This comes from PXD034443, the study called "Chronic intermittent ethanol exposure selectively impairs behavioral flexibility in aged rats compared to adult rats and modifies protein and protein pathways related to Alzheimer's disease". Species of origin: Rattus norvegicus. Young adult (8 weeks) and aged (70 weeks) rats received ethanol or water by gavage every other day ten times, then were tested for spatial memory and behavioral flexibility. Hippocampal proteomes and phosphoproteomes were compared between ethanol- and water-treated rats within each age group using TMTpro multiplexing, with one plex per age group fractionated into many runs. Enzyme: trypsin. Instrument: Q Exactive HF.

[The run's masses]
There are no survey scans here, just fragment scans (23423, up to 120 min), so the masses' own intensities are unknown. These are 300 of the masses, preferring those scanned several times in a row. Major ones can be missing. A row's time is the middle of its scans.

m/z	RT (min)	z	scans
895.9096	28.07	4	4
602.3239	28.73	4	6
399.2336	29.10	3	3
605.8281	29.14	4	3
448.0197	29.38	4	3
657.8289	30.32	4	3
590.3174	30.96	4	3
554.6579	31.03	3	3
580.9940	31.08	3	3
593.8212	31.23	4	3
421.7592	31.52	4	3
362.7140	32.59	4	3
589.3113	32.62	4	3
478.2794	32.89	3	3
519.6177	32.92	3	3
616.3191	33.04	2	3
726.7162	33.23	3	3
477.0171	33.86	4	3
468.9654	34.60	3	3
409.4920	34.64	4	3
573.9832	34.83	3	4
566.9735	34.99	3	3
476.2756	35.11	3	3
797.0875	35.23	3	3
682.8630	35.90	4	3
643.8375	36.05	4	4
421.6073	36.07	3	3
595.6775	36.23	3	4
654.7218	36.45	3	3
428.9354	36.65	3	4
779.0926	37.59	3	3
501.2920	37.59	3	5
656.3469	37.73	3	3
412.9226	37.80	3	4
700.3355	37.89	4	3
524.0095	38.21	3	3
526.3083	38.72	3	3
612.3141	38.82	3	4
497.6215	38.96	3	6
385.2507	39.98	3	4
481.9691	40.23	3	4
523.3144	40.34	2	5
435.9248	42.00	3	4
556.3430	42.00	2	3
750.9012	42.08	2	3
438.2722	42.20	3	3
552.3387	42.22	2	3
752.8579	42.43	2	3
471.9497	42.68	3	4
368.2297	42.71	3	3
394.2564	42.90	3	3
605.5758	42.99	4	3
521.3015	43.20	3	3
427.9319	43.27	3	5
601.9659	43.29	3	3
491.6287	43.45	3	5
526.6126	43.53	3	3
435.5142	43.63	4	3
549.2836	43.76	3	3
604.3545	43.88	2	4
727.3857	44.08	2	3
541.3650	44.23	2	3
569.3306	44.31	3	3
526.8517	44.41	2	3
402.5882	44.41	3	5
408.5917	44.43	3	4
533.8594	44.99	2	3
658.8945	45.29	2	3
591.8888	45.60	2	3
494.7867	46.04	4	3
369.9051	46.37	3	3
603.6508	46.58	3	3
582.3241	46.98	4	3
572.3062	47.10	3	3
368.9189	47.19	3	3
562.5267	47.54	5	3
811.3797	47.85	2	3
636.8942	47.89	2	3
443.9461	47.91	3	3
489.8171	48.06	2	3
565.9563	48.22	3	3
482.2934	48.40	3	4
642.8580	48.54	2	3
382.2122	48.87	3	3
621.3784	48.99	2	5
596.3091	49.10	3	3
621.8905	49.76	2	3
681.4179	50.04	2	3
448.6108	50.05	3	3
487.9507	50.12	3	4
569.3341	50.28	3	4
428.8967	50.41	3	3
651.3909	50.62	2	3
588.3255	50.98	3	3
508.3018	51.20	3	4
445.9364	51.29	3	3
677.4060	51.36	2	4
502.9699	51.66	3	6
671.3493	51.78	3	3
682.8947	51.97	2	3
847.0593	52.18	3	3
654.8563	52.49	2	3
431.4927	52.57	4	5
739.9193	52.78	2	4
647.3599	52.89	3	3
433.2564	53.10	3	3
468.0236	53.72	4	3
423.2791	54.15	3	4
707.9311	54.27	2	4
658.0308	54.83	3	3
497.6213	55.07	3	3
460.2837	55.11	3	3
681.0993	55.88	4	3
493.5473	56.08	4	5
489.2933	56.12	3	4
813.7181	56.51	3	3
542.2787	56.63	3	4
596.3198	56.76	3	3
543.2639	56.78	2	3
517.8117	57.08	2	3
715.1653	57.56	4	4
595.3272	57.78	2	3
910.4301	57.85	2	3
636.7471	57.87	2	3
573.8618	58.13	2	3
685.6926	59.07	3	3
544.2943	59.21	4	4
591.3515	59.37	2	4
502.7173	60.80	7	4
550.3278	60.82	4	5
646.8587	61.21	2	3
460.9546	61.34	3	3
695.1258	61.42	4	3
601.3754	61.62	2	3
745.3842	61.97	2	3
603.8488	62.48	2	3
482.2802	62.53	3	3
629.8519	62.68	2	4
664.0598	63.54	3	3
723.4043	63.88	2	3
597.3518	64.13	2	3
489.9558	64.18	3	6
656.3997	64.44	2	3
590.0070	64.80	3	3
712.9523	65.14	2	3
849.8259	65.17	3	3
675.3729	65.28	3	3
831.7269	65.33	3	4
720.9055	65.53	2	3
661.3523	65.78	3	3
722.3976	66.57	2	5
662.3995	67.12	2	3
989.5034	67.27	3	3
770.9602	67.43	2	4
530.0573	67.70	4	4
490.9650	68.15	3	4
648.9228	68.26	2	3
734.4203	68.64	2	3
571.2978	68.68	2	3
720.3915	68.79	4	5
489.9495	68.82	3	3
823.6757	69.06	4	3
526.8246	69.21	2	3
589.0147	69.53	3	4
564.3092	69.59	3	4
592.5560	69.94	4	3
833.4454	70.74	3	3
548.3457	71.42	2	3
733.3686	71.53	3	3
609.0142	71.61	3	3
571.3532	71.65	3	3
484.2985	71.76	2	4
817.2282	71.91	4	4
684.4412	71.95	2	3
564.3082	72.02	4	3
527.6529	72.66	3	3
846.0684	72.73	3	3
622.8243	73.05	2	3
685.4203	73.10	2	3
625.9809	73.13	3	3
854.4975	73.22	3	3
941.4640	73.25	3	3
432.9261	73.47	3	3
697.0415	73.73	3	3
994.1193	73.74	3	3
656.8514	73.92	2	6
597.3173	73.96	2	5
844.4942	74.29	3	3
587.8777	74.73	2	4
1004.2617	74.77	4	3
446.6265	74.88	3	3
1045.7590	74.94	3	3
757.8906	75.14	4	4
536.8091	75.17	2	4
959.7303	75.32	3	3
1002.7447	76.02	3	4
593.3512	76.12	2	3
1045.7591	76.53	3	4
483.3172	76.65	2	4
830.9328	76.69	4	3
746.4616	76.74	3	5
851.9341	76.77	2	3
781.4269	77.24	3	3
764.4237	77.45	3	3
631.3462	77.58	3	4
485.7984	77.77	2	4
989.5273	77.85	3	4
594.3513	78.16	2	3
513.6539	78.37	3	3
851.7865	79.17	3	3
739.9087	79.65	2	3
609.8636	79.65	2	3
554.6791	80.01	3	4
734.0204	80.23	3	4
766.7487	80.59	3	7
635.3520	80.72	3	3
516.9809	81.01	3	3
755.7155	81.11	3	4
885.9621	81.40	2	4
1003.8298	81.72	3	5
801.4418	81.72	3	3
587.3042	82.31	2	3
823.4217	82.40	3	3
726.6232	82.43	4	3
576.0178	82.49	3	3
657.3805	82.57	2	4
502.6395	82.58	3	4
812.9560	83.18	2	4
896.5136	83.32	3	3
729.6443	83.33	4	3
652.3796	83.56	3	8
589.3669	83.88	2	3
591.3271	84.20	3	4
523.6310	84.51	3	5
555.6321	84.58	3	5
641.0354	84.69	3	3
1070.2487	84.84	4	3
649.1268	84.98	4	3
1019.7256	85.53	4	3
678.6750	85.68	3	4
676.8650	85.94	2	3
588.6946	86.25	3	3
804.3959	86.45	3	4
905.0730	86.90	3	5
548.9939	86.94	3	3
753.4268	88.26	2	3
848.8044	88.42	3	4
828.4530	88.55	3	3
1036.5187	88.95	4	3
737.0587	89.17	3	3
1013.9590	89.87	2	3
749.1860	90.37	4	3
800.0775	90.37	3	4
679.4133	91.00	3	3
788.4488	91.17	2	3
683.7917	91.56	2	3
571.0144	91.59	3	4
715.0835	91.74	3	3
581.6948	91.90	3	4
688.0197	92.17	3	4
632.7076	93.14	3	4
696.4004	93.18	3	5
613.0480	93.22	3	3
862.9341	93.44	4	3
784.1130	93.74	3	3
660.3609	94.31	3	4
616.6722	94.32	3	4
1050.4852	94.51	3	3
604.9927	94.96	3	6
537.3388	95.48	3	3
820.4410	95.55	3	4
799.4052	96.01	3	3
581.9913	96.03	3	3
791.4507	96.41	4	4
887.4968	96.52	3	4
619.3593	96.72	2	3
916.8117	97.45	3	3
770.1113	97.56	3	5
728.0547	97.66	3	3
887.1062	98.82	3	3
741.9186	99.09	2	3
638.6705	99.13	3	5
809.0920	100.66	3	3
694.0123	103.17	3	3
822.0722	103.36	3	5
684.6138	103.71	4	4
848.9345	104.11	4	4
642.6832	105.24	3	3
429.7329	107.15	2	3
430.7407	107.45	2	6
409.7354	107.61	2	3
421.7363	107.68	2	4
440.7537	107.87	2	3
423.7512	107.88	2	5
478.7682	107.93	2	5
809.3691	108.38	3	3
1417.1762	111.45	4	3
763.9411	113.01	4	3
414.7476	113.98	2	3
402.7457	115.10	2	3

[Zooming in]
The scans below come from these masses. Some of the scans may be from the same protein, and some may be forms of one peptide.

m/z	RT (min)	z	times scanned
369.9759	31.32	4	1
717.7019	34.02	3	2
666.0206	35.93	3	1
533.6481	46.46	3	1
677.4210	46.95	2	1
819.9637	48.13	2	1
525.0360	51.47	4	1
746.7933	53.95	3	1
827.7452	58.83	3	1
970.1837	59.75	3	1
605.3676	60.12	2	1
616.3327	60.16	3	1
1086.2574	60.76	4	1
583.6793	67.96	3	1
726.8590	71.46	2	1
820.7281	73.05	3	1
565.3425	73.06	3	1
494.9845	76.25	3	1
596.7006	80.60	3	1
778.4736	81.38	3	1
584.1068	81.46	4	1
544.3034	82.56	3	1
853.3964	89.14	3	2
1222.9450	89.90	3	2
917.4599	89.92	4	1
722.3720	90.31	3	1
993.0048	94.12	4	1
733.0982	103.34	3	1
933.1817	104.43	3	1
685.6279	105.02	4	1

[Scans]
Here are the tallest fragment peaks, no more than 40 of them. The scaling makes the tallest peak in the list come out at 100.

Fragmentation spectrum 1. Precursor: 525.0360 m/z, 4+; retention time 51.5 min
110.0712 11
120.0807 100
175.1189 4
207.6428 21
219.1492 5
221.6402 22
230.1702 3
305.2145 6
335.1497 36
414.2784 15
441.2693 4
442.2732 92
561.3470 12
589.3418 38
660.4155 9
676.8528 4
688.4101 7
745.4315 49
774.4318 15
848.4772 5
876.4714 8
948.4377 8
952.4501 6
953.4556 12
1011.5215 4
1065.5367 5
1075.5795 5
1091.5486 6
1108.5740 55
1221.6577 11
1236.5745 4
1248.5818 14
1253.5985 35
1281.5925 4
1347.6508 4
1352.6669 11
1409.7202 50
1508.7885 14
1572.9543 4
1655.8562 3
Candidate: [+304.2071]-HFVGMLPEK[+304.2071]DC[+57.0215]R - firm
Labelled peaks: H immonium 110.0712 | F immonium 120.0807 | y1 175.1189 | b1++ 221.6402 | tag ion 305.2145 | y2 335.1497 | a1 414.2784 | b1 442.2732 | a2 561.3470 | b2 589.3418 | a3 660.4155 | y8++ 676.8528 | b3 688.4101 | b4 745.4315 | PEK[+304.2071]D internal 774.4318 | a5 848.4772 | b5 876.4714 | y5 1011.5215 | y6-NH3 1091.5486 | y6 1108.5740 | y7 1221.6577 | y9 1409.7202 | y10 1508.7885 | y11 1655.8562

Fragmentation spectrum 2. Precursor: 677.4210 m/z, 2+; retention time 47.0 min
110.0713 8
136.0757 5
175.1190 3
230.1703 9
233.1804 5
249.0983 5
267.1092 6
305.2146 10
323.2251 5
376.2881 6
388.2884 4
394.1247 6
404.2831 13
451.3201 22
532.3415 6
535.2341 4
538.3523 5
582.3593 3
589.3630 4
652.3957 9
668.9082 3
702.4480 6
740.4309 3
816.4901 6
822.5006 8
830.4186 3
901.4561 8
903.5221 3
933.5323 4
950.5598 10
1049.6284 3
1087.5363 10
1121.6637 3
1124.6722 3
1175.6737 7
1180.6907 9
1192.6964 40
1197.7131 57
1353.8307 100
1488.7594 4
Candidate: [+304.2071]-VQGLNSK[+304.2071] - firm
Labelled peaks: tag ion 305.2146 | a1 376.2881 | b1 404.2831 | y1 451.3201 | b2 532.3415 | y2 538.3523 | b3 589.3630 | y3 652.3957 | prec-NH3++ 668.9082 | b4 702.4480 | b5 816.4901 | y5 822.5006 | b6 903.5221 | y6-NH3 933.5323 | y6 950.5598 | prec 1353.8307

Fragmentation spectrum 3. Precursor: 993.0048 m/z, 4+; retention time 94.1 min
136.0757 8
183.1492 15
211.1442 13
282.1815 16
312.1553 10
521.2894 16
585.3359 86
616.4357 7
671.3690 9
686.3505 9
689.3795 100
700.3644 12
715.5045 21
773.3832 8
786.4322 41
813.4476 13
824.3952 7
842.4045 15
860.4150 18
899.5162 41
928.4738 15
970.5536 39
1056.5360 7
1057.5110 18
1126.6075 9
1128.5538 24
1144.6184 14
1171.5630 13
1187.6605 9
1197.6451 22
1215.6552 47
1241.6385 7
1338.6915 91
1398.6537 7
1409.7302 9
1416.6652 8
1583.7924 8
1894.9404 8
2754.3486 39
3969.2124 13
Candidate: [+304.2071]-SEPAPLASSAPPAGSLYSSPVN[+0.9840]SSAPLAEDIDPELAR - good
Labelled peaks: Y immonium 136.0757 | PL-CO internal 183.1492 | PL internal 211.1442 | APL internal 282.1815 | PVN[+0.9840] internal 312.1553 | b2 521.2894 | y5 585.3359 | b4-H2O 671.3690 | b4 689.3795 | y6 700.3644 | b5 786.4322 | y7 813.4476 | b6 899.5162 | y8 928.4738 | b7 970.5536 | y9 1057.5110 | b9-H2O 1126.6075 | y10 1128.5538 | b9 1144.6184 | a10 1187.6605 | b10-H2O 1197.6451 | b10 1215.6552 | y11 1241.6385 | y12 1338.6915 | y13 1409.7302 | y15 1583.7924 | y18 1894.9404 | y27 2754.3486

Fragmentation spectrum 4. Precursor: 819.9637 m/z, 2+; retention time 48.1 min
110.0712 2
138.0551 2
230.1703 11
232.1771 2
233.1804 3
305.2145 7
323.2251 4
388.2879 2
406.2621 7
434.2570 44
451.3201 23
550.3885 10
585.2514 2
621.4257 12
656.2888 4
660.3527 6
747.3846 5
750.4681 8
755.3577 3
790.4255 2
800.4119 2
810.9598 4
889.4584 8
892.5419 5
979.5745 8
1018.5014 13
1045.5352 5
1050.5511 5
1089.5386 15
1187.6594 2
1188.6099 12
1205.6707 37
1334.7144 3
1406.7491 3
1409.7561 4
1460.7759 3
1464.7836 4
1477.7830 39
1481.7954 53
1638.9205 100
Candidate: [+304.2071]-EPESAAEAVK[+304.2071] - firm
Labelled peaks: tag ion 305.2145 | a1 406.2621 | b1 434.2570 | y1 451.3201 | y2 550.3885 | PESAAE internal 585.2514 | y3 621.4257 | b3 660.3527 | b4 747.3846 | y4 750.4681 | b5-H2O 800.4119 | prec-H2O++ 810.9598 | b6 889.4584 | y6 892.5419 | y7 979.5745 | b7 1018.5014 | b8 1089.5386 | y9-H2O 1187.6594 | b9 1188.6099 | y9 1205.6707 | prec 1638.9205

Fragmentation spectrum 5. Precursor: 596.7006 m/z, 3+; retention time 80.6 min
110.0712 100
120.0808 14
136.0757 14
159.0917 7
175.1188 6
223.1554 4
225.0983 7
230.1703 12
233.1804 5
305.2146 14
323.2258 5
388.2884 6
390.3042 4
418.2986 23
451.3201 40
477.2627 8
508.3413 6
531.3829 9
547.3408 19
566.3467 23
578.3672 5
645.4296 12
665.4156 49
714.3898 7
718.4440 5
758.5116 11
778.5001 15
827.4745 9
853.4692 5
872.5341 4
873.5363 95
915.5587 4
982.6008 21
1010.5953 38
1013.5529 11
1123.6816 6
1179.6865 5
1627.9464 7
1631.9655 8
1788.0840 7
Candidate: [+304.2071]-LLGGLDHIVDK[+304.2071] - firm
Labelled peaks: H immonium 110.0712 | tag ion 305.2146 | a1 390.3042 | b1 418.2986 | y1 451.3201 | b2 531.3829 | y2 566.3467 | b4 645.4296 | y3 665.4156 | b5 758.5116 | y4 778.5001 | b6 873.5363 | y5 915.5587 | a7 982.6008 | b7 1010.5953 | y6-NH3 1013.5529 | b8 1123.6816 | prec 1788.0840

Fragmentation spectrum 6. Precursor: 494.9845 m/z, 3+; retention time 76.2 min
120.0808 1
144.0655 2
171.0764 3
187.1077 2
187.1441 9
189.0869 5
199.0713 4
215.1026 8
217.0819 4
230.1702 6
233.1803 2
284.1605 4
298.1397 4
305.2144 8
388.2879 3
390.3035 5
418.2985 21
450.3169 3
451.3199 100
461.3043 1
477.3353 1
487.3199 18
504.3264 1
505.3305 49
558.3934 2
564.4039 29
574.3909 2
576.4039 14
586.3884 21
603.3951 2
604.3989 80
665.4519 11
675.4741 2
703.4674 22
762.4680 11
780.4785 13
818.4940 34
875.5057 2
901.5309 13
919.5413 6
Candidate: [+304.2071]-ISVSDLLK[+304.2071] - good
Labelled peaks: SV internal 187.1077 | tag ion 305.2144 | a1 390.3035 | b1 418.2985 | y1 451.3199 | a2 477.3353 | b2-H2O 487.3199 | b2 505.3305 | y2 564.4039 | a3 576.4039 | b3-H2O 586.3884 | b3 604.3989 | b6-H2O 901.5309 | b6 919.5413

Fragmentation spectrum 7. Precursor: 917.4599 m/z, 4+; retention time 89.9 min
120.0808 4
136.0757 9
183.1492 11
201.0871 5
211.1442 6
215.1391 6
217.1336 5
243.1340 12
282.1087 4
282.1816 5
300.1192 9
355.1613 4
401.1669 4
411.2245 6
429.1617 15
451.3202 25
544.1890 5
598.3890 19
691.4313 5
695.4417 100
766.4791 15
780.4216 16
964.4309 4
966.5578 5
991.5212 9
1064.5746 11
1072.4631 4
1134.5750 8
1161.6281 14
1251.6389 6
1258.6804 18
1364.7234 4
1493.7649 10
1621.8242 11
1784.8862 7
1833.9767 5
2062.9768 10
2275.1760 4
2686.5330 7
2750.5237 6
Candidate: IEVEQALAHPYLEQYYDPSDEPIAEAPFK[+304.2071] - good
Labelled peaks: F immonium 120.0808 | Y immonium 136.0757 | PI-CO internal 183.1492 | AE internal 201.0871 | PI internal 211.1442 | a2 215.1391 | b2 243.1340 | DPS-H2O internal 282.1087 | PIA internal 282.1816 | DPS internal 300.1192 | EPIA internal 411.2245 | PSDE internal 429.1617 | y1 451.3202 | y2 598.3890 | y3 695.4417 | y4 766.4791 | y6 966.5578 | b9 991.5212 | b11 1251.6389 | b12 1364.7234 | b13 1493.7649 | b14 1621.8242 | b15 1784.8862 | b17 2062.9768

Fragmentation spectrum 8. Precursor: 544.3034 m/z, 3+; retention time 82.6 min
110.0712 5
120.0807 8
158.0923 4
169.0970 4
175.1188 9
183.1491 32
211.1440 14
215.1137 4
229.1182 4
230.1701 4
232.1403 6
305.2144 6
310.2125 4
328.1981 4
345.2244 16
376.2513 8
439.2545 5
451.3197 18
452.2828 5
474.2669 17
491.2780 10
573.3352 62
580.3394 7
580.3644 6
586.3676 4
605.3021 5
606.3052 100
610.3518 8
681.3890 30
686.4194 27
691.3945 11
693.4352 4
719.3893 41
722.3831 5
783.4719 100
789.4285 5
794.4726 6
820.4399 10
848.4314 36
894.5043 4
Candidate: [+304.2071]-ADDLEPIVELGR - firm
Labelled peaks: y1-NH3 158.0923 | y1 175.1188 | PI-CO internal 183.1491 | PI internal 211.1440 | y2-NH3 215.1137 | DL internal 229.1182 | y2 232.1403 | tag ion 305.2144 | PIV internal 310.2125 | y3-NH3 328.1981 | y3 345.2244 | b1 376.2513 | EPIV internal 439.2545 | y4 474.2669 | b2 491.2780 | y5 573.3352 | b3 606.3052 | y6 686.4194 | a4 691.3945 | b4 719.3893 | y7 783.4719 | a5 820.4399 | b5 848.4314 | y8-H2O 894.5043

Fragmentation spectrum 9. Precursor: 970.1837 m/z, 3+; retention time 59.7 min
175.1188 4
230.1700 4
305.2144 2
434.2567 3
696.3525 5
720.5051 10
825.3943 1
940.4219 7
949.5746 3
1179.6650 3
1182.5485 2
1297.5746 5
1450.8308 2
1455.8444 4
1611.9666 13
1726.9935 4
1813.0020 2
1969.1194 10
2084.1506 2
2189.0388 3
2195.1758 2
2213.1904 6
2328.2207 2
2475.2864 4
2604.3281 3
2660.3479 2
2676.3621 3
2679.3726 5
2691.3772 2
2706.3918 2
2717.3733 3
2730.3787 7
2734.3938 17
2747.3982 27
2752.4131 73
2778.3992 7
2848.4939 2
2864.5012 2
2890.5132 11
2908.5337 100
Candidate: [+304.2071]-EFDEDLEDK[+304.2071]TENDK[+304.2071]IR - firm
Labelled peaks: y1 175.1188 | tag ion 305.2144 | b1 434.2567 | b3 696.3525 | y3 720.5051 | b4 825.3943 | b5 940.4219 | y5 949.5746 | y7 1179.6650 | b7 1182.5485 | b8 1297.5746 | y8 1611.9666 | y9 1726.9935 | y11 1969.1194 | y12 2084.1506 | b13 2189.0388 | y13-H2O 2195.1758 | y13 2213.1904 | y14 2328.2207 | y15 2475.2864 | b14-NH3 2604.3281 | prec 2908.5337

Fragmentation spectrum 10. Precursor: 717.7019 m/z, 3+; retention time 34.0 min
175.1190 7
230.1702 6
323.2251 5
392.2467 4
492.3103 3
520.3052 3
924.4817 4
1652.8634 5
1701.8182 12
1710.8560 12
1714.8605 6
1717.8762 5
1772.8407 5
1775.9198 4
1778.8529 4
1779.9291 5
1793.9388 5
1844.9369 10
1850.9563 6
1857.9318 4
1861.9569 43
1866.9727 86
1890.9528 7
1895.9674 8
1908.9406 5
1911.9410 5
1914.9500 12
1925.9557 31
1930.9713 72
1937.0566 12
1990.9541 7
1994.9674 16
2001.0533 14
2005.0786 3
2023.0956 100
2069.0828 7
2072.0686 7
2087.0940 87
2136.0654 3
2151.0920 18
Candidate: [+304.2071]-SQM[+15.9949]EEEK[+304.2071]TEM[+15.9949]IR - good
Labelled peaks: y1 175.1190 | b1 392.2467 | a2 492.3103 | b2 520.3052 | b9-CH4SO 1652.8634 | prec 2151.0920

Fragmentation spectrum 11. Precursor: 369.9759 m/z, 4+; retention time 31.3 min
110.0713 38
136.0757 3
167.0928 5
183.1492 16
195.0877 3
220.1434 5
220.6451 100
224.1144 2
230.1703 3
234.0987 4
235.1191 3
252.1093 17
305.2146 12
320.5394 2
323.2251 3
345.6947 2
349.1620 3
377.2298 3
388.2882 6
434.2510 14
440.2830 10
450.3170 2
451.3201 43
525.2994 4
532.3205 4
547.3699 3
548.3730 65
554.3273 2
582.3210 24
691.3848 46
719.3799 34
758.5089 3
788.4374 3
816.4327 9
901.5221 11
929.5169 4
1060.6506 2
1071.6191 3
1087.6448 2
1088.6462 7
Candidate: [+304.2071]-YGGHPIPK[+304.2071] - firm
Labelled peaks: H immonium 110.0713 | Y immonium 136.0757 | GH-CO internal 167.0928 | GH internal 195.0877 | HP internal 235.1191 | GGH internal 252.1093 | tag ion 305.2146 | GGHP internal 349.1620 | a1 440.2830 | y1 451.3201 | b2 525.2994 | y2 548.3730 | a3 554.3273 | b3 582.3210 | a4 691.3848 | b4 719.3799 | y4 758.5089 | a5 788.4374 | b5 816.4327 | a6 901.5221 | b6 929.5169

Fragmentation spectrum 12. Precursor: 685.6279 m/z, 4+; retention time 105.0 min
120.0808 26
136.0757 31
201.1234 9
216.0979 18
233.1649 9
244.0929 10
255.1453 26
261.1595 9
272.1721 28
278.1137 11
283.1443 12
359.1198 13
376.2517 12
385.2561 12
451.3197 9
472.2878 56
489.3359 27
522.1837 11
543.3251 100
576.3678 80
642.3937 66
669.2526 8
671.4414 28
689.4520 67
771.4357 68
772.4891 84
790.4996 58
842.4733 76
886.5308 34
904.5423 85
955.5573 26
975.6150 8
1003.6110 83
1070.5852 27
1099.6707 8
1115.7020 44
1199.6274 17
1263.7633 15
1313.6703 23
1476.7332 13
Candidate: [+304.2071]-ALSITNVLFYNEDLAEVASLPR - firm
Labelled peaks: F immonium 120.0808 | Y immonium 136.0757 | LS internal 201.1234 | TN internal 216.0979 | LF-CO internal 233.1649 | NE internal 244.0929 | y2-NH3 255.1453 | LF internal 261.1595 | y2 272.1721 | YN internal 278.1137 | NED internal 359.1198 | b1 376.2517 | y3 385.2561 | y4 472.2878 | b2 489.3359 | YNED internal 522.1837 | y5 543.3251 | b3 576.3678 | y6 642.3937 | b4-H2O 671.4414 | b4 689.4520 | y7 771.4357 | b5-H2O 772.4891 | b5 790.4996 | y8 842.4733 | b6-H2O 886.5308 | b6 904.5423 | y9 955.5573 | a7 975.6150 | b7 1003.6110 | y10 1070.5852 | b8-NH3 1099.6707 | y11 1199.6274 | b9 1263.7633 | y12 1313.6703 | y13 1476.7332

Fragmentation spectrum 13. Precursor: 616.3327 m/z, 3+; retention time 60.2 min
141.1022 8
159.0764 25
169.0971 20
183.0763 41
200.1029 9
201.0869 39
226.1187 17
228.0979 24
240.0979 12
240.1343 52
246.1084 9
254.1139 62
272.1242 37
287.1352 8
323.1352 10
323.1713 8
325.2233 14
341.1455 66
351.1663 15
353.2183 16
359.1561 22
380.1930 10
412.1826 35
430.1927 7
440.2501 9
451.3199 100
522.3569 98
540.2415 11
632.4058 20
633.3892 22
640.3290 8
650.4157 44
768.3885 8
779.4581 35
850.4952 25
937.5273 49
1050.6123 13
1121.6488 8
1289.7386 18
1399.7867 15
Candidate: [+42.0106]-ASASAQPAALSAEQAK[+304.2071] - firm
Labelled peaks: PA-CO internal 141.1022 | SA internal 159.0764 | PA internal 169.0971 | b2-H2O 183.0763 | AQ internal 200.1029 | b2 201.0869 | QP internal 226.1187 | SAS-H2O internal 228.0979 | PAA internal 240.1343 | SAS internal 246.1084 | b3-H2O 254.1139 | b3 272.1242 | SAQ internal 287.1352 | b4-H2O 341.1455 | PAAL internal 353.2183 | b4 359.1561 | b5-H2O 412.1826 | b5 430.1927 | PAALS internal 440.2501 | y1 451.3199 | y2 522.3569 | b6-H2O 540.2415 | y3-H2O 632.4058 | y3-NH3 633.3892 | y3 650.4157 | y4 779.4581 | y5 850.4952 | y6 937.5273 | y7 1050.6123 | y8 1121.6488 | y10 1289.7386 | y11-H2O 1399.7867

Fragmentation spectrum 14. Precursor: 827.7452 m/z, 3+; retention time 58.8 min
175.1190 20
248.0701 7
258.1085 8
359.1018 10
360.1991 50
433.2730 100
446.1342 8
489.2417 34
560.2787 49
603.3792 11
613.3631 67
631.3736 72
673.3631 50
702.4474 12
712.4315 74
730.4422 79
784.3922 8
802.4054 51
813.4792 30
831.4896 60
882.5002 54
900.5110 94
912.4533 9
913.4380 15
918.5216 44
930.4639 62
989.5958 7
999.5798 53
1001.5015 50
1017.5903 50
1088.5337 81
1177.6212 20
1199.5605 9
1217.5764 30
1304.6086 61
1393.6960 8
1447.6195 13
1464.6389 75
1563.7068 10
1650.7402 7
Candidate: [+304.2071]-QPTVTSVC[+57.0215]SESAQELAEGQR - firm
Labelled peaks: y1 175.1190 | C[+57.0215]S internal 248.0701 | QE internal 258.1085 | y3 360.1991 | b1 433.2730 | y4 489.2417 | y5 560.2787 | a3 603.3792 | b3-H2O 613.3631 | b3 631.3736 | y6 673.3631 | a4 702.4474 | b4-H2O 712.4315 | b4 730.4422 | y7-H2O 784.3922 | y7 802.4054 | b5-H2O 813.4792 | b5 831.4896 | b6-H2O 900.5110 | y8-H2O 912.4533 | y8-NH3 913.4380 | b6 918.5216 | y8 930.4639 | a7 989.5958 | b7-H2O 999.5798 | y9 1001.5015 | b7 1017.5903 | y10 1088.5337 | b8 1177.6212 | y11-H2O 1199.5605 | y11 1217.5764 | y12 1304.6086 | b10 1393.6960 | y13-NH3 1447.6195 | y13 1464.6389 | y14 1563.7068 | y15 1650.7402

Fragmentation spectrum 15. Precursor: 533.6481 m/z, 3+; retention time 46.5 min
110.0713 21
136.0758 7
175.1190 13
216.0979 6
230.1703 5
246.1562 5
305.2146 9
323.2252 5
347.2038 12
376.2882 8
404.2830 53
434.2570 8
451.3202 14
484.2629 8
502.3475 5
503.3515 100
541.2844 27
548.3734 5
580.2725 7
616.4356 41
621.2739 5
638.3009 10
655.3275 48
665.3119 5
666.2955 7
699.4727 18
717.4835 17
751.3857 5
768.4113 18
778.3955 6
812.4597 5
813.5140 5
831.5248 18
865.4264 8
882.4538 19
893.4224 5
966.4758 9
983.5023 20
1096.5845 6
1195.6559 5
Candidate: [+304.2071]-VVITNLNGHTAR - firm
Labelled peaks: H immonium 110.0713 | y1 175.1190 | TN internal 216.0979 | y2 246.1562 | tag ion 305.2146 | y3 347.2038 | a1 376.2882 | b1 404.2830 | y4 484.2629 | b2 503.3515 | y5 541.2844 | b3 616.4356 | y6-NH3 638.3009 | y6 655.3275 | b4-H2O 699.4727 | b4 717.4835 | y7-NH3 751.3857 | y7 768.4113 | b5-H2O 813.5140 | b5 831.5248 | y8-NH3 865.4264 | y8 882.4538 | y9-NH3 966.4758 | y9 983.5023 | y10 1096.5845 | y11 1195.6559

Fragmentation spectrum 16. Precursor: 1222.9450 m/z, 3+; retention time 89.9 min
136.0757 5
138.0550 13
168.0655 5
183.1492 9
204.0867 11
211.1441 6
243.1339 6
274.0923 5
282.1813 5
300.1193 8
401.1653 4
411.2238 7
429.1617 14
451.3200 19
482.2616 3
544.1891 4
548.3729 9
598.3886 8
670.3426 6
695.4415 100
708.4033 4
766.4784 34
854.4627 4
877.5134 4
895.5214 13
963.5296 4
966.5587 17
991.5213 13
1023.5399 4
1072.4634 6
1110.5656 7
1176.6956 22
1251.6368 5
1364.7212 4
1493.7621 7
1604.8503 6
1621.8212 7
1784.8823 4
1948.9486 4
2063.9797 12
Same neutral mass as scan 7, at another charge and at about the same time. Recurring here: scan 7's b13, b14, b15, y1, y2, y3, y4 and y6.
Candidate: IEVEQALAHPYLEQYYDPSDEPIAEAPFK[+304.2071] - firm
Labelled peaks: Y immonium 136.0757 | PI-CO internal 183.1492 | PI internal 211.1441 | b2 243.1339 | PIA internal 282.1813 | DPS internal 300.1193 | EPIA internal 411.2238 | PSDE internal 429.1617 | y1 451.3200 | PIAEA internal 482.2616 | y2 598.3886 | b6 670.3426 | y3 695.4415 | y4 766.4784 | b8 854.4627 | y5-H2O 877.5134 | y5 895.5214 | a9 963.5296 | y6 966.5587 | b9 991.5213 | y8 1176.6956 | b11 1251.6368 | b12 1364.7212 | b13 1493.7621 | y12 1604.8503 | b14 1621.8212 | b15 1784.8823

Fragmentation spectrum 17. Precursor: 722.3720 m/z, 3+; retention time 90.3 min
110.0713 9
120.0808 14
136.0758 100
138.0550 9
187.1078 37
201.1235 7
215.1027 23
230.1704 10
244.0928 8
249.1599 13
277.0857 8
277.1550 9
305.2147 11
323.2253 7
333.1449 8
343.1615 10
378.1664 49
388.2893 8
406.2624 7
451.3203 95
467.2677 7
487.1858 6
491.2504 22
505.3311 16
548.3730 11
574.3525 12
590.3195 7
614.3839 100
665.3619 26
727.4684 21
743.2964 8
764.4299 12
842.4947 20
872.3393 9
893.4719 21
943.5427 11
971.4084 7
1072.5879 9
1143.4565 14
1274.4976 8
Candidate: DVYIVQDLM[+15.9949]ETDLYK[+304.2071] - firm
Labelled peaks: Y immonium 136.0758 | a2 187.1078 | b2 215.1027 | QD internal 244.0928 | YI-CO internal 249.1599 | M[+15.9949]E internal 277.0857 | YI internal 277.1550 | tag ion 305.2147 | VQD internal 343.1615 | b3 378.1664 | y1 451.3203 | b4 491.2504 | b5 590.3195 | y2 614.3839 | y3 727.4684 | y4 842.4947 | y5 943.5427 | y6 1072.5879

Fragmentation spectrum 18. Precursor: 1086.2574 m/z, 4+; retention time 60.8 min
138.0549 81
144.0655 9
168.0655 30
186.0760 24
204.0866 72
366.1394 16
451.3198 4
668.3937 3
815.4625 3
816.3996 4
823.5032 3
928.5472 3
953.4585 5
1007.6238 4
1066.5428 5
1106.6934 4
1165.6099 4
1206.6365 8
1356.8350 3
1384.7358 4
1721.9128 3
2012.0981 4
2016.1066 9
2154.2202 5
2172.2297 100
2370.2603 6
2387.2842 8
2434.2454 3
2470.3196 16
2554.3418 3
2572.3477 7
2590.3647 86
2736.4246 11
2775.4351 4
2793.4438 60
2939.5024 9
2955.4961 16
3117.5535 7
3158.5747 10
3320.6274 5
Candidate: [+304.2071]-SYIFIYDGNK[+304.2071]NSTTR plus an N-glycan near 1955 Da; its composition is open - good
Labelled peaks: oxonium HexNAc fragment 138.0549 | oxonium HexNAc fragment 144.0655 | oxonium HexNAc-2H2O 168.0655 | oxonium HexNAc-H2O 186.0760 | oxonium HexNAc 204.0866 | oxonium HexHexNAc 366.1394 | b3 668.3937 | b4 815.4625 | b5 928.5472 | b7 1206.6365 | Y0 2387.2842 | Y1 2590.3647 | Y2 2793.4438 | Y3 2955.4961 | Y4 3117.5535

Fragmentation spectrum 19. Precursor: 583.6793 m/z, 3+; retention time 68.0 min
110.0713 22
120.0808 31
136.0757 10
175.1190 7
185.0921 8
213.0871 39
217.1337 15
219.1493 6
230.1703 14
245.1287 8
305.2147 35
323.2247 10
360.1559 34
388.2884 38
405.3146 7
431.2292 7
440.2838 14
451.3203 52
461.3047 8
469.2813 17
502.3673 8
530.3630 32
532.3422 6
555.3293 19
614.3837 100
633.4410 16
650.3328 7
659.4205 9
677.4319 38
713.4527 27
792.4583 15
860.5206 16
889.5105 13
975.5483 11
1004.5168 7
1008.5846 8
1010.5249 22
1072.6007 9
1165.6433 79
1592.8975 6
Candidate: K[+304.2071]PFPDFVYK[+304.2071] - good; alternatively [+304.2071]-KPFPDFVYK[+304.2071] - speculative
Labelled peaks, taking the likeliest candidate: F immonium 120.0808 | Y immonium 136.0757 | PD-CO internal 185.0921 | PD internal 213.0871 | PF-CO internal 217.1337 | PF internal 245.1287 | tag ion 305.2147 | FPD internal 360.1559 | a1 405.3146 | y1 451.3203 | a2 502.3673 | b2 530.3630 | y2 614.3837 | b3-H2O 659.4205 | b3 677.4319 | y3 713.4527 | y4 860.5206 | b5 889.5105 | y5 975.5483 | y6 1072.6007

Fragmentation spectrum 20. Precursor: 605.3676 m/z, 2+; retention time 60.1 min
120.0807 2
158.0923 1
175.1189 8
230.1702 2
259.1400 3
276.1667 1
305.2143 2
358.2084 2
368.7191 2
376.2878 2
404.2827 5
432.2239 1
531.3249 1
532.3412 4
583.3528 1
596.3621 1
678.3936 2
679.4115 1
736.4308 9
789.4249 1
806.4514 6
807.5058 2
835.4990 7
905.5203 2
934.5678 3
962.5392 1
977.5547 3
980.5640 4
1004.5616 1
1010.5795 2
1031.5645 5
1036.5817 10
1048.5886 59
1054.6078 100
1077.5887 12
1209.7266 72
Candidate: [+304.2071]-VQFGVVTR - firm
Labelled peaks: F immonium 120.0807 | y1-NH3 158.0923 | y1 175.1189 | y2-NH3 259.1400 | y2 276.1667 | tag ion 305.2143 | y3-NH3 358.2084 | a1 376.2878 | b1 404.2827 | y5 531.3249 | b2 532.3412 | prec-H2O++ 596.3621 | y6 678.3936 | b3 679.4115 | b4 736.4308 | y7-NH3 789.4249 | y7 806.4514 | a5 807.5058 | b5 835.4990 | b6 934.5678 | prec 1209.7266

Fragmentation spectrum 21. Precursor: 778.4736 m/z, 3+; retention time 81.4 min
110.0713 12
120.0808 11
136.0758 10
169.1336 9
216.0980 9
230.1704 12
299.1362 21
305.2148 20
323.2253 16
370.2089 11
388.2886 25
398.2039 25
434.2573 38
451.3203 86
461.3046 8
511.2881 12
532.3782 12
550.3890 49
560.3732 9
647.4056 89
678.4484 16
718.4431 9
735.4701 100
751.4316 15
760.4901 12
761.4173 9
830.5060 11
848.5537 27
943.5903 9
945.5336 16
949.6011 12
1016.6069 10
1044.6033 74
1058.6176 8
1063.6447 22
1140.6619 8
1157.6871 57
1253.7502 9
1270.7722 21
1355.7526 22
Candidate: DVK[+304.2071]PSNVLINTLGQVK[+304.2071] - firm
Labelled peaks: NT internal 216.0980 | PSN internal 299.1362 | tag ion 305.2148 | PSNV internal 398.2039 | y1 451.3203 | PSNVL internal 511.2881 | y2-H2O 532.3782 | y2 550.3890 | b3 647.4056 | y3 678.4484 | y4-NH3 718.4431 | y4 735.4701 | y5 848.5537 | b6 945.5336 | y6 949.6011 | a7 1016.6069 | b7 1044.6033 | y7 1063.6447 | b8-NH3 1140.6619 | b8 1157.6871 | b9-NH3 1253.7502 | b9 1270.7722

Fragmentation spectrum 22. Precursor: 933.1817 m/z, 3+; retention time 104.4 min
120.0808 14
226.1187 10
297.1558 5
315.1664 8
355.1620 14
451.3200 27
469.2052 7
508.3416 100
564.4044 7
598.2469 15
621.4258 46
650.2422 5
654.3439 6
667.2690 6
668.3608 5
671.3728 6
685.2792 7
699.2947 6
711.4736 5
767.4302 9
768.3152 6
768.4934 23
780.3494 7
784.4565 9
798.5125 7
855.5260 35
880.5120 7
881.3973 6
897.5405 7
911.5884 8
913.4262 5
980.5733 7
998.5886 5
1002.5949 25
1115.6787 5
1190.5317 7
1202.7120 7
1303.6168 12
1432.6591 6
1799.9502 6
Candidate: VTNVGSLLLTPQENESLFSFLGK[+304.2071] - firm
Labelled peaks: F immonium 120.0808 | PQ internal 226.1187 | b3-H2O 297.1558 | b3 315.1664 | PQE internal 355.1620 | y1 451.3200 | PQEN internal 469.2052 | y2 508.3416 | PQENE internal 598.2469 | y3 621.4258 | b7-NH3 654.3439 | b7 671.3728 | PQENES internal 685.2792 | b8-NH3 767.4302 | y4 768.4934 | b8 784.4565 | y5 855.5260 | b9-NH3 880.5120 | b9 897.5405 | b10-H2O 980.5733 | b10 998.5886 | y6 1002.5949 | y7 1115.6787 | y8 1202.7120 | y13 1799.9502

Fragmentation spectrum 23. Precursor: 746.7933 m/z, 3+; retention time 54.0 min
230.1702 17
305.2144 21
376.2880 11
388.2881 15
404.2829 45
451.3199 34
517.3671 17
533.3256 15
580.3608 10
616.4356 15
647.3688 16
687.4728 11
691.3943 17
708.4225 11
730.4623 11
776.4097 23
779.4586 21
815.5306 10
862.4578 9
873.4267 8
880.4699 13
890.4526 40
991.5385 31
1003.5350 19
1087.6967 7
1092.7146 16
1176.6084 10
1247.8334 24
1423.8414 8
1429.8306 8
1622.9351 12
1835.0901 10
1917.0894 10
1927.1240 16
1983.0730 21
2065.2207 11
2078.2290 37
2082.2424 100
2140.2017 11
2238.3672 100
Candidate: [+304.2071]-VIVAQK[+304.2071]PDAEQK[+304.2071] - good; alternatively [+304.2071]-VIVAQK[+304.2071]PDAQEK[+304.2071] - speculative
Labelled peaks, taking the likeliest candidate: tag ion 305.2144 | a1 376.2880 | b1 404.2829 | y1 451.3199 | b2 517.3671 | b3 616.4356 | b4 687.4728 | y3-NH3 691.3943 | y3 708.4225 | b8++ 730.4623 | y4 779.4586 | b5 815.5306 | y6 991.5385 | b6 1247.8334 | y7 1423.8414 | y9 1622.9351 | y11 1835.0901 | prec 2238.3672

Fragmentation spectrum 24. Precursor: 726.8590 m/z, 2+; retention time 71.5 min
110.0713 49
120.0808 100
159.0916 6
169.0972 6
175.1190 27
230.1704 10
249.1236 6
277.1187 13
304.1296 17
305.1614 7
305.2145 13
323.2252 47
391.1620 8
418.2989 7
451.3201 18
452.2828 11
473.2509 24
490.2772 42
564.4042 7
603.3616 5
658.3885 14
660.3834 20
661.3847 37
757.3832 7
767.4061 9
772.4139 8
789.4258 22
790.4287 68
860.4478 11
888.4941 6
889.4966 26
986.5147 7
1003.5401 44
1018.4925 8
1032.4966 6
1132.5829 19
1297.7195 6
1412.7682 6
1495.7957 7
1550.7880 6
Candidate: unidentified

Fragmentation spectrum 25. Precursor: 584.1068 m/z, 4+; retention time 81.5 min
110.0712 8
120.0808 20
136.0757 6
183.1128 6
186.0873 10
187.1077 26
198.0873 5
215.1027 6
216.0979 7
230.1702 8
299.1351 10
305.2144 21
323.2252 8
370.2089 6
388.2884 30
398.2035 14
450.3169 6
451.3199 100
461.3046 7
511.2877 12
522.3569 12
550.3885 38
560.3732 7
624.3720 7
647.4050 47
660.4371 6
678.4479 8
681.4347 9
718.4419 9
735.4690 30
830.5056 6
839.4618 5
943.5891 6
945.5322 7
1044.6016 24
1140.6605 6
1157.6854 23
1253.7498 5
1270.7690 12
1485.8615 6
The same neutral mass as scan 21, at another charge and at about the same time. Shared peaks include scan 21's b6, b7, b8, b9, y1, y2, y3 and y4.
Candidate: DVK[+304.2071]PSNVLINTLGQVK[+304.2071] - firm
Labelled peaks: GQ internal 186.0873 | a2 187.1077 | NT-H2O internal 198.0873 | b2 215.1027 | NT internal 216.0979 | PSN internal 299.1351 | tag ion 305.2144 | PSNV internal 398.2035 | y1 451.3199 | PSNVL internal 511.2877 | y2 550.3885 | PSNVLI internal 624.3720 | b3 647.4050 | y3-H2O 660.4371 | y3 678.4479 | y4-NH3 718.4419 | y4 735.4690 | b6 945.5322 | b7 1044.6016 | b8-NH3 1140.6605 | b8 1157.6854 | b9-NH3 1253.7498 | b9 1270.7690 | b11 1485.8615

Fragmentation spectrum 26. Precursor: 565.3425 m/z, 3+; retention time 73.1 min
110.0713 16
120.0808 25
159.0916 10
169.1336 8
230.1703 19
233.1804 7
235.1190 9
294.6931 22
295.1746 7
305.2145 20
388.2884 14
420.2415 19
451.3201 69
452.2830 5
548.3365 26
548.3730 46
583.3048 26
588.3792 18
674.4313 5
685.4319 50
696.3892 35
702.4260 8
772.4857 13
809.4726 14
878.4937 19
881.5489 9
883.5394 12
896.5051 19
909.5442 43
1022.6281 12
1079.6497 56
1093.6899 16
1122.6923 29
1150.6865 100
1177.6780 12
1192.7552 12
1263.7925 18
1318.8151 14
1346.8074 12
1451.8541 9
Candidate: [+304.2071]-N[+0.9840]YLLSLPHK[+304.2071] - firm
Labelled peaks: H immonium 110.0713 | y2++ 294.6931 | tag ion 305.2145 | b1 420.2415 | y1 451.3201 | b2 583.3048 | y2 588.3792 | y3 685.4319 | b3 696.3892 | b4 809.4726 | b5-H2O 878.4937 | b5 896.5051

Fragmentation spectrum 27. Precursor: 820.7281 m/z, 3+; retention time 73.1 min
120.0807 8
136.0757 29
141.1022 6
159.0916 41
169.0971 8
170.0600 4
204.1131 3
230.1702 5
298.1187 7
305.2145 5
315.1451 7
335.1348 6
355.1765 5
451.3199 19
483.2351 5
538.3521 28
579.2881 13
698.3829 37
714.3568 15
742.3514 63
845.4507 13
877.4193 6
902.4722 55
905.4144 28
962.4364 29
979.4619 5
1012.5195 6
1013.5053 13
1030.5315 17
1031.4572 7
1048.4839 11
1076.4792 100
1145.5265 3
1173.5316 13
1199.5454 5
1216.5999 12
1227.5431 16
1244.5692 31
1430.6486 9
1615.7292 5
Candidate: [+304.2071]-GC[+57.0215]GYYGNPAWQGFC[+57.0215]SK[+304.2071] - firm
Labelled peaks: F immonium 120.0807 | Y immonium 136.0757 | PA-CO internal 141.1022 | W immonium 159.0916 | PA internal 169.0971 | tag ion 305.2145 | WQ internal 315.1451 | YGN internal 335.1348 | PAW internal 355.1765 | y1 451.3199 | PAWQ internal 483.2351 | y2 538.3521 | b3 579.2881 | y3 698.3829 | a4 714.3568 | b4 742.3514 | y4 845.4507 | a5 877.4193 | y5 902.4722 | b5 905.4144 | b6 962.4364 | y6-H2O 1012.5195 | y6-NH3 1013.5053 | y6 1030.5315 | a7 1048.4839 | b7 1076.4792 | b8 1173.5316 | y7 1216.5999 | b9-NH3 1227.5431 | b9 1244.5692 | b10 1430.6486 | b12 1615.7292

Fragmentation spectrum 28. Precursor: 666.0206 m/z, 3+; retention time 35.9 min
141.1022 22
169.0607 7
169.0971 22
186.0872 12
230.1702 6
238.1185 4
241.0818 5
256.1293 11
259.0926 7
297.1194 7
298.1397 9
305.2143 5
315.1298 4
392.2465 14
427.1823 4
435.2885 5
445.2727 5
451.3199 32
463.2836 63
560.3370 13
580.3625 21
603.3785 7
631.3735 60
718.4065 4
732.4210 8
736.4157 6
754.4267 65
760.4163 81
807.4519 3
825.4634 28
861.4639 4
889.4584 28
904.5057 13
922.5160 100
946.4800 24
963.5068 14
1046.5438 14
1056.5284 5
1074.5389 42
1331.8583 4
Candidate: [+304.2071]-SAPAEEGQPASSEK[+304.2071] - firm
Labelled peaks: AP-CO internal 141.1022 | AP internal 169.0971 | GQ internal 186.0872 | PAS-H2O internal 238.1185 | EE-H2O internal 241.0818 | PAS internal 256.1293 | EE internal 259.0926 | EGQ-H2O internal 297.1194 | PAE internal 298.1397 | tag ion 305.2143 | EGQ internal 315.1298 | b1 392.2465 | PAEE internal 427.1823 | a2 435.2885 | b2-H2O 445.2727 | y1 451.3199 | b2 463.2836 | b3 560.3370 | y2 580.3625 | a4 603.3785 | b4 631.3735 | a5 732.4210 | y4-H2O 736.4157 | y4 754.4267 | b5 760.4163 | y5-H2O 807.4519 | y5 825.4634 | a6 861.4639 | b6 889.4584 | y6-H2O 904.5057 | y6 922.5160 | b7 946.4800 | a8 1046.5438 | b8-H2O 1056.5284 | b8 1074.5389

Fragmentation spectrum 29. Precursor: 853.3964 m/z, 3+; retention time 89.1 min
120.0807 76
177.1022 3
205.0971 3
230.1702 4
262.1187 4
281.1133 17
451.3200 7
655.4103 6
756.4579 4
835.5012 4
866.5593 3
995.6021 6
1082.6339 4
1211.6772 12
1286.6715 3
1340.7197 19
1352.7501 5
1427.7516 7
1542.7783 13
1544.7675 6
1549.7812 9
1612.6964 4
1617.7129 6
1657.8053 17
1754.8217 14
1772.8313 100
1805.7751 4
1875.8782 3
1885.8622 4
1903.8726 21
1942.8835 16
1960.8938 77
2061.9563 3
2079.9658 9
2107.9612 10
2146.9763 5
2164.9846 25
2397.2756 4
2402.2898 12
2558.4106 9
Candidate: [+304.2071]-K[+304.2071]EESEESDDDMGFGLFD - firm
Labelled peaks: F immonium 120.0807 | GF-CO internal 177.1022 | GF internal 205.0971 | GFG internal 262.1187 | y2 281.1133 | b2 866.5593 | b3 995.6021 | b4 1082.6339 | b5 1211.6772 | b6 1340.7197 | b7 1427.7516 | b8 1542.7783 | b9 1657.8053 | b10-H2O 1754.8217 | b10 1772.8313 | a11 1875.8782 | b11-H2O 1885.8622 | b11 1903.8726 | b12-H2O 1942.8835 | b12 1960.8938 | a13 2079.9658 | b13 2107.9612 | b14-H2O 2146.9763 | b14 2164.9846

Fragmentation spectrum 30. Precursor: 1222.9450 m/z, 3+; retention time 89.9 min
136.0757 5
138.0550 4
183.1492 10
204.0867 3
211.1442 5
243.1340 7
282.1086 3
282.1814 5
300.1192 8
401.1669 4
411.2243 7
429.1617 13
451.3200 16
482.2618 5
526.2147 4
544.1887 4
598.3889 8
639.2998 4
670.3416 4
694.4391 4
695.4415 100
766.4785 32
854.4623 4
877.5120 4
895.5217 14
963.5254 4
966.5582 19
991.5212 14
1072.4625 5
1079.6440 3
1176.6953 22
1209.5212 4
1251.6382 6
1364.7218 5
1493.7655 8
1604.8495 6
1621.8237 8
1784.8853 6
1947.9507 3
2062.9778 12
The same precursor as scan 16 and at about the same time. Shared peaks include scan 16's y1, y2, y3, y4, y5, y6, y8 and y12.
Candidate: IEVEQALAHPYLEQYYDPSDEPIAEAPFK[+304.2071] - firm
Labelled peaks: Y immonium 136.0757 | PI-CO internal 183.1492 | PI internal 211.1442 | b2 243.1340 | DPS-H2O internal 282.1086 | PIA internal 282.1814 | DPS internal 300.1192 | EPIA internal 411.2243 | PSDE internal 429.1617 | y1 451.3200 | PIAEA internal 482.2618 | PSDEP internal 526.2147 | y2 598.3889 | PSDEPI internal 639.2998 | b6 670.3416 | y3 695.4415 | y4 766.4785 | b8 854.4623 | y5-H2O 877.5120 | y5 895.5217 | a9 963.5254 | y6 966.5582 | b9 991.5212 | y7 1079.6440 | y8 1176.6953 | b11 1251.6382 | b12 1364.7218 | b13 1493.7655 | y12 1604.8495 | b14 1621.8237 | b15 1784.8853 | b16 1947.9507 | b17 2062.9778

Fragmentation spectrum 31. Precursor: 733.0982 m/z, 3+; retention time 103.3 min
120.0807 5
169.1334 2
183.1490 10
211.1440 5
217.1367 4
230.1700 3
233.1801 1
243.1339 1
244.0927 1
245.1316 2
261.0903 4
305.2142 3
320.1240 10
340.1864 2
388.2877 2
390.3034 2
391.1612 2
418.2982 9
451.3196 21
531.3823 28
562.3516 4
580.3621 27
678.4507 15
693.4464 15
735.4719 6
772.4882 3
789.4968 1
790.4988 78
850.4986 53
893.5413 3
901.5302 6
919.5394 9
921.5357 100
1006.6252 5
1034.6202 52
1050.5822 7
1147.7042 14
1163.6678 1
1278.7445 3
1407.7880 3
Candidate: [+304.2071]-LIFGDALLMEPLEK[+304.2071] - firm
Labelled peaks: F immonium 120.0807 | PL-CO internal 183.1490 | PL internal 211.1440 | LM-CO internal 217.1367 | LE internal 243.1339 | GDA internal 244.0927 | LM internal 245.1316 | ME internal 261.0903 | tag ion 305.2142 | FGD internal 320.1240 | EPL internal 340.1864 | a1 390.3034 | FGDA internal 391.1612 | b1 418.2982 | y1 451.3196 | b2 531.3823 | y2-H2O 562.3516 | y2 580.3621 | b3 678.4507 | y3 693.4464 | b4 735.4719 | y4-H2O 772.4882 | y4 790.4988 | b5 850.4986 | a6 893.5413 | y5-H2O 901.5302 | y5 919.5394 | b6 921.5357 | a7 1006.6252 | b7 1034.6202 | y6 1050.5822 | b8 1147.7042 | y7 1163.6678 | b9 1278.7445 | b10 1407.7880

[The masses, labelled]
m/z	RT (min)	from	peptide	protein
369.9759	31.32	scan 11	[+304.2071]-YGGHPIPK[+304.2071]	Flnc
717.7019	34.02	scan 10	[+304.2071]-SQM[+15.9949]EEEK[+304.2071]TEM[+15.9949]IR	Plcb1
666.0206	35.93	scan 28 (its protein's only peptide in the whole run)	[+304.2071]-SAPAEEGQPASSEK[+304.2071]	Spats2 (rests on one peptide)
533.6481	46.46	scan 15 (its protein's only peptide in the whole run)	[+304.2071]-VVITNLNGHTAR	Elp2 (rests on one peptide)
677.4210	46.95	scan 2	[+304.2071]-VQGLNSK[+304.2071]	Flnc
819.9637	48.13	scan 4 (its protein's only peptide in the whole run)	[+304.2071]-EPESAAEAVK[+304.2071]	Clpx (rests on one peptide)
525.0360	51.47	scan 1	[+304.2071]-HFVGMLPEK[+304.2071]DC[+57.0215]R	Dstn
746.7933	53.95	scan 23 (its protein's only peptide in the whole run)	[+304.2071]-VIVAQK[+304.2071]PDAEQK[+304.2071]	Cwc22 (rests on one peptide)
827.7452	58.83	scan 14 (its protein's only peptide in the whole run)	[+304.2071]-QPTVTSVC[+57.0215]SESAQELAEGQR	Pdlim5 (rests on one peptide)
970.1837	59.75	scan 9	[+304.2071]-EFDEDLEDK[+304.2071]TENDK[+304.2071]IR	Septin3
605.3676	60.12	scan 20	[+304.2071]-VQFGVVTR	Hgs
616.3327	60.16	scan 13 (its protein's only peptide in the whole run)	[+42.0106]-ASASAQPAALSAEQAK[+304.2071]	Grcc10 (rests on one peptide)
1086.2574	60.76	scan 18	[+304.2071]-SYIFIYDGNK[+304.2071]NSTTR plus an N-glycan near 1955 Da; its composition is open	Cd47
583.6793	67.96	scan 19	K[+304.2071]PFPDFVYK[+304.2071] (site uncertain)	Dpysl2
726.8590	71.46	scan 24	not assigned	-
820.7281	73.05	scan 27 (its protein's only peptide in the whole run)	[+304.2071]-GC[+57.0215]GYYGNPAWQGFC[+57.0215]SK[+304.2071]	Rabgef1 (rests on one peptide)
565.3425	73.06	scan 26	[+304.2071]-N[+0.9840]YLLSLPHK[+304.2071]	Mapk1
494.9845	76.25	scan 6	[+304.2071]-ISVSDLLK[+304.2071]	Cd47
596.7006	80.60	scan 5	[+304.2071]-LLGGLDHIVDK[+304.2071]	Wapl
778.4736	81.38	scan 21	DVK[+304.2071]PSNVLINTLGQVK[+304.2071]	Map2k6
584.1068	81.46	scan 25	DVK[+304.2071]PSNVLINTLGQVK[+304.2071]	Map2k6
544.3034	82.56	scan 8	[+304.2071]-ADDLEPIVELGR	Map2k6
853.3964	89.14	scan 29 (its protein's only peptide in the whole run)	[+304.2071]-K[+304.2071]EESEESDDDMGFGLFD	Rplp2 (rests on one peptide)
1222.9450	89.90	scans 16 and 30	IEVEQALAHPYLEQYYDPSDEPIAEAPFK[+304.2071]	Mapk1
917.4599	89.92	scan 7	IEVEQALAHPYLEQYYDPSDEPIAEAPFK[+304.2071]	Mapk1
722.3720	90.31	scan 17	DVYIVQDLM[+15.9949]ETDLYK[+304.2071]	Mapk1 (or a close relative)
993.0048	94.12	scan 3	[+304.2071]-SEPAPLASSAPPAGSLYSSPVN[+0.9840]SSAPLAEDIDPELAR	Hgs
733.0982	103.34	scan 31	[+304.2071]-LIFGDALLMEPLEK[+304.2071]	Plcb1
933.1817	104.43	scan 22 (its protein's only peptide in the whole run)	VTNVGSLLLTPQENESLFSFLGK[+304.2071]	Wasl (rests on one peptide)
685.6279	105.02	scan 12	[+304.2071]-ALSITNVLFYNEDLAEVASLPR	Zyg11b

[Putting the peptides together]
- Scans 2 and 11: 2 peptides of Filamin-C (Flnc, D3ZHA0). These scans cover residues 972-978 and 1231-1238 of its 2726 residues.
- Scans 3 and 20: 2 peptides of Hepatocyte growth factor-regulated tyrosine kinase substrate (Hgs, Q9JJ50). These scans cover residues 171-178 and 292-328 of its 776 residues.
- Scans 6 and 18: 2 peptides of Leukocyte surface antigen CD47 (Cd47, P97829). These scans cover residues 63-77 and 86-93 of its 303 residues.
- Scans 7, 16, 17, 26 and 30: 3 peptides of Mitogen-activated protein kinase 1 (Mapk1, P63086). These scans cover residues 98-112, 260-268 and 300-328 of its 358 residues. 1 of the peptides could also come from a close relative.
- Scans 8, 21 and 25: 2 peptides of mitogen-activated protein kinase kinase (Map2k6, A0ABK0M3C5). These scans cover residues 51-62 and 180-195 of its 335 residues.
- Scans 10 and 31: 2 peptides of 1-phosphatidylinositol 4,5-bisphosphate phosphodiesterase beta-1 (Plcb1, P10687). These scans cover residues 430-443 and 1089-1100 of its 1216 residues.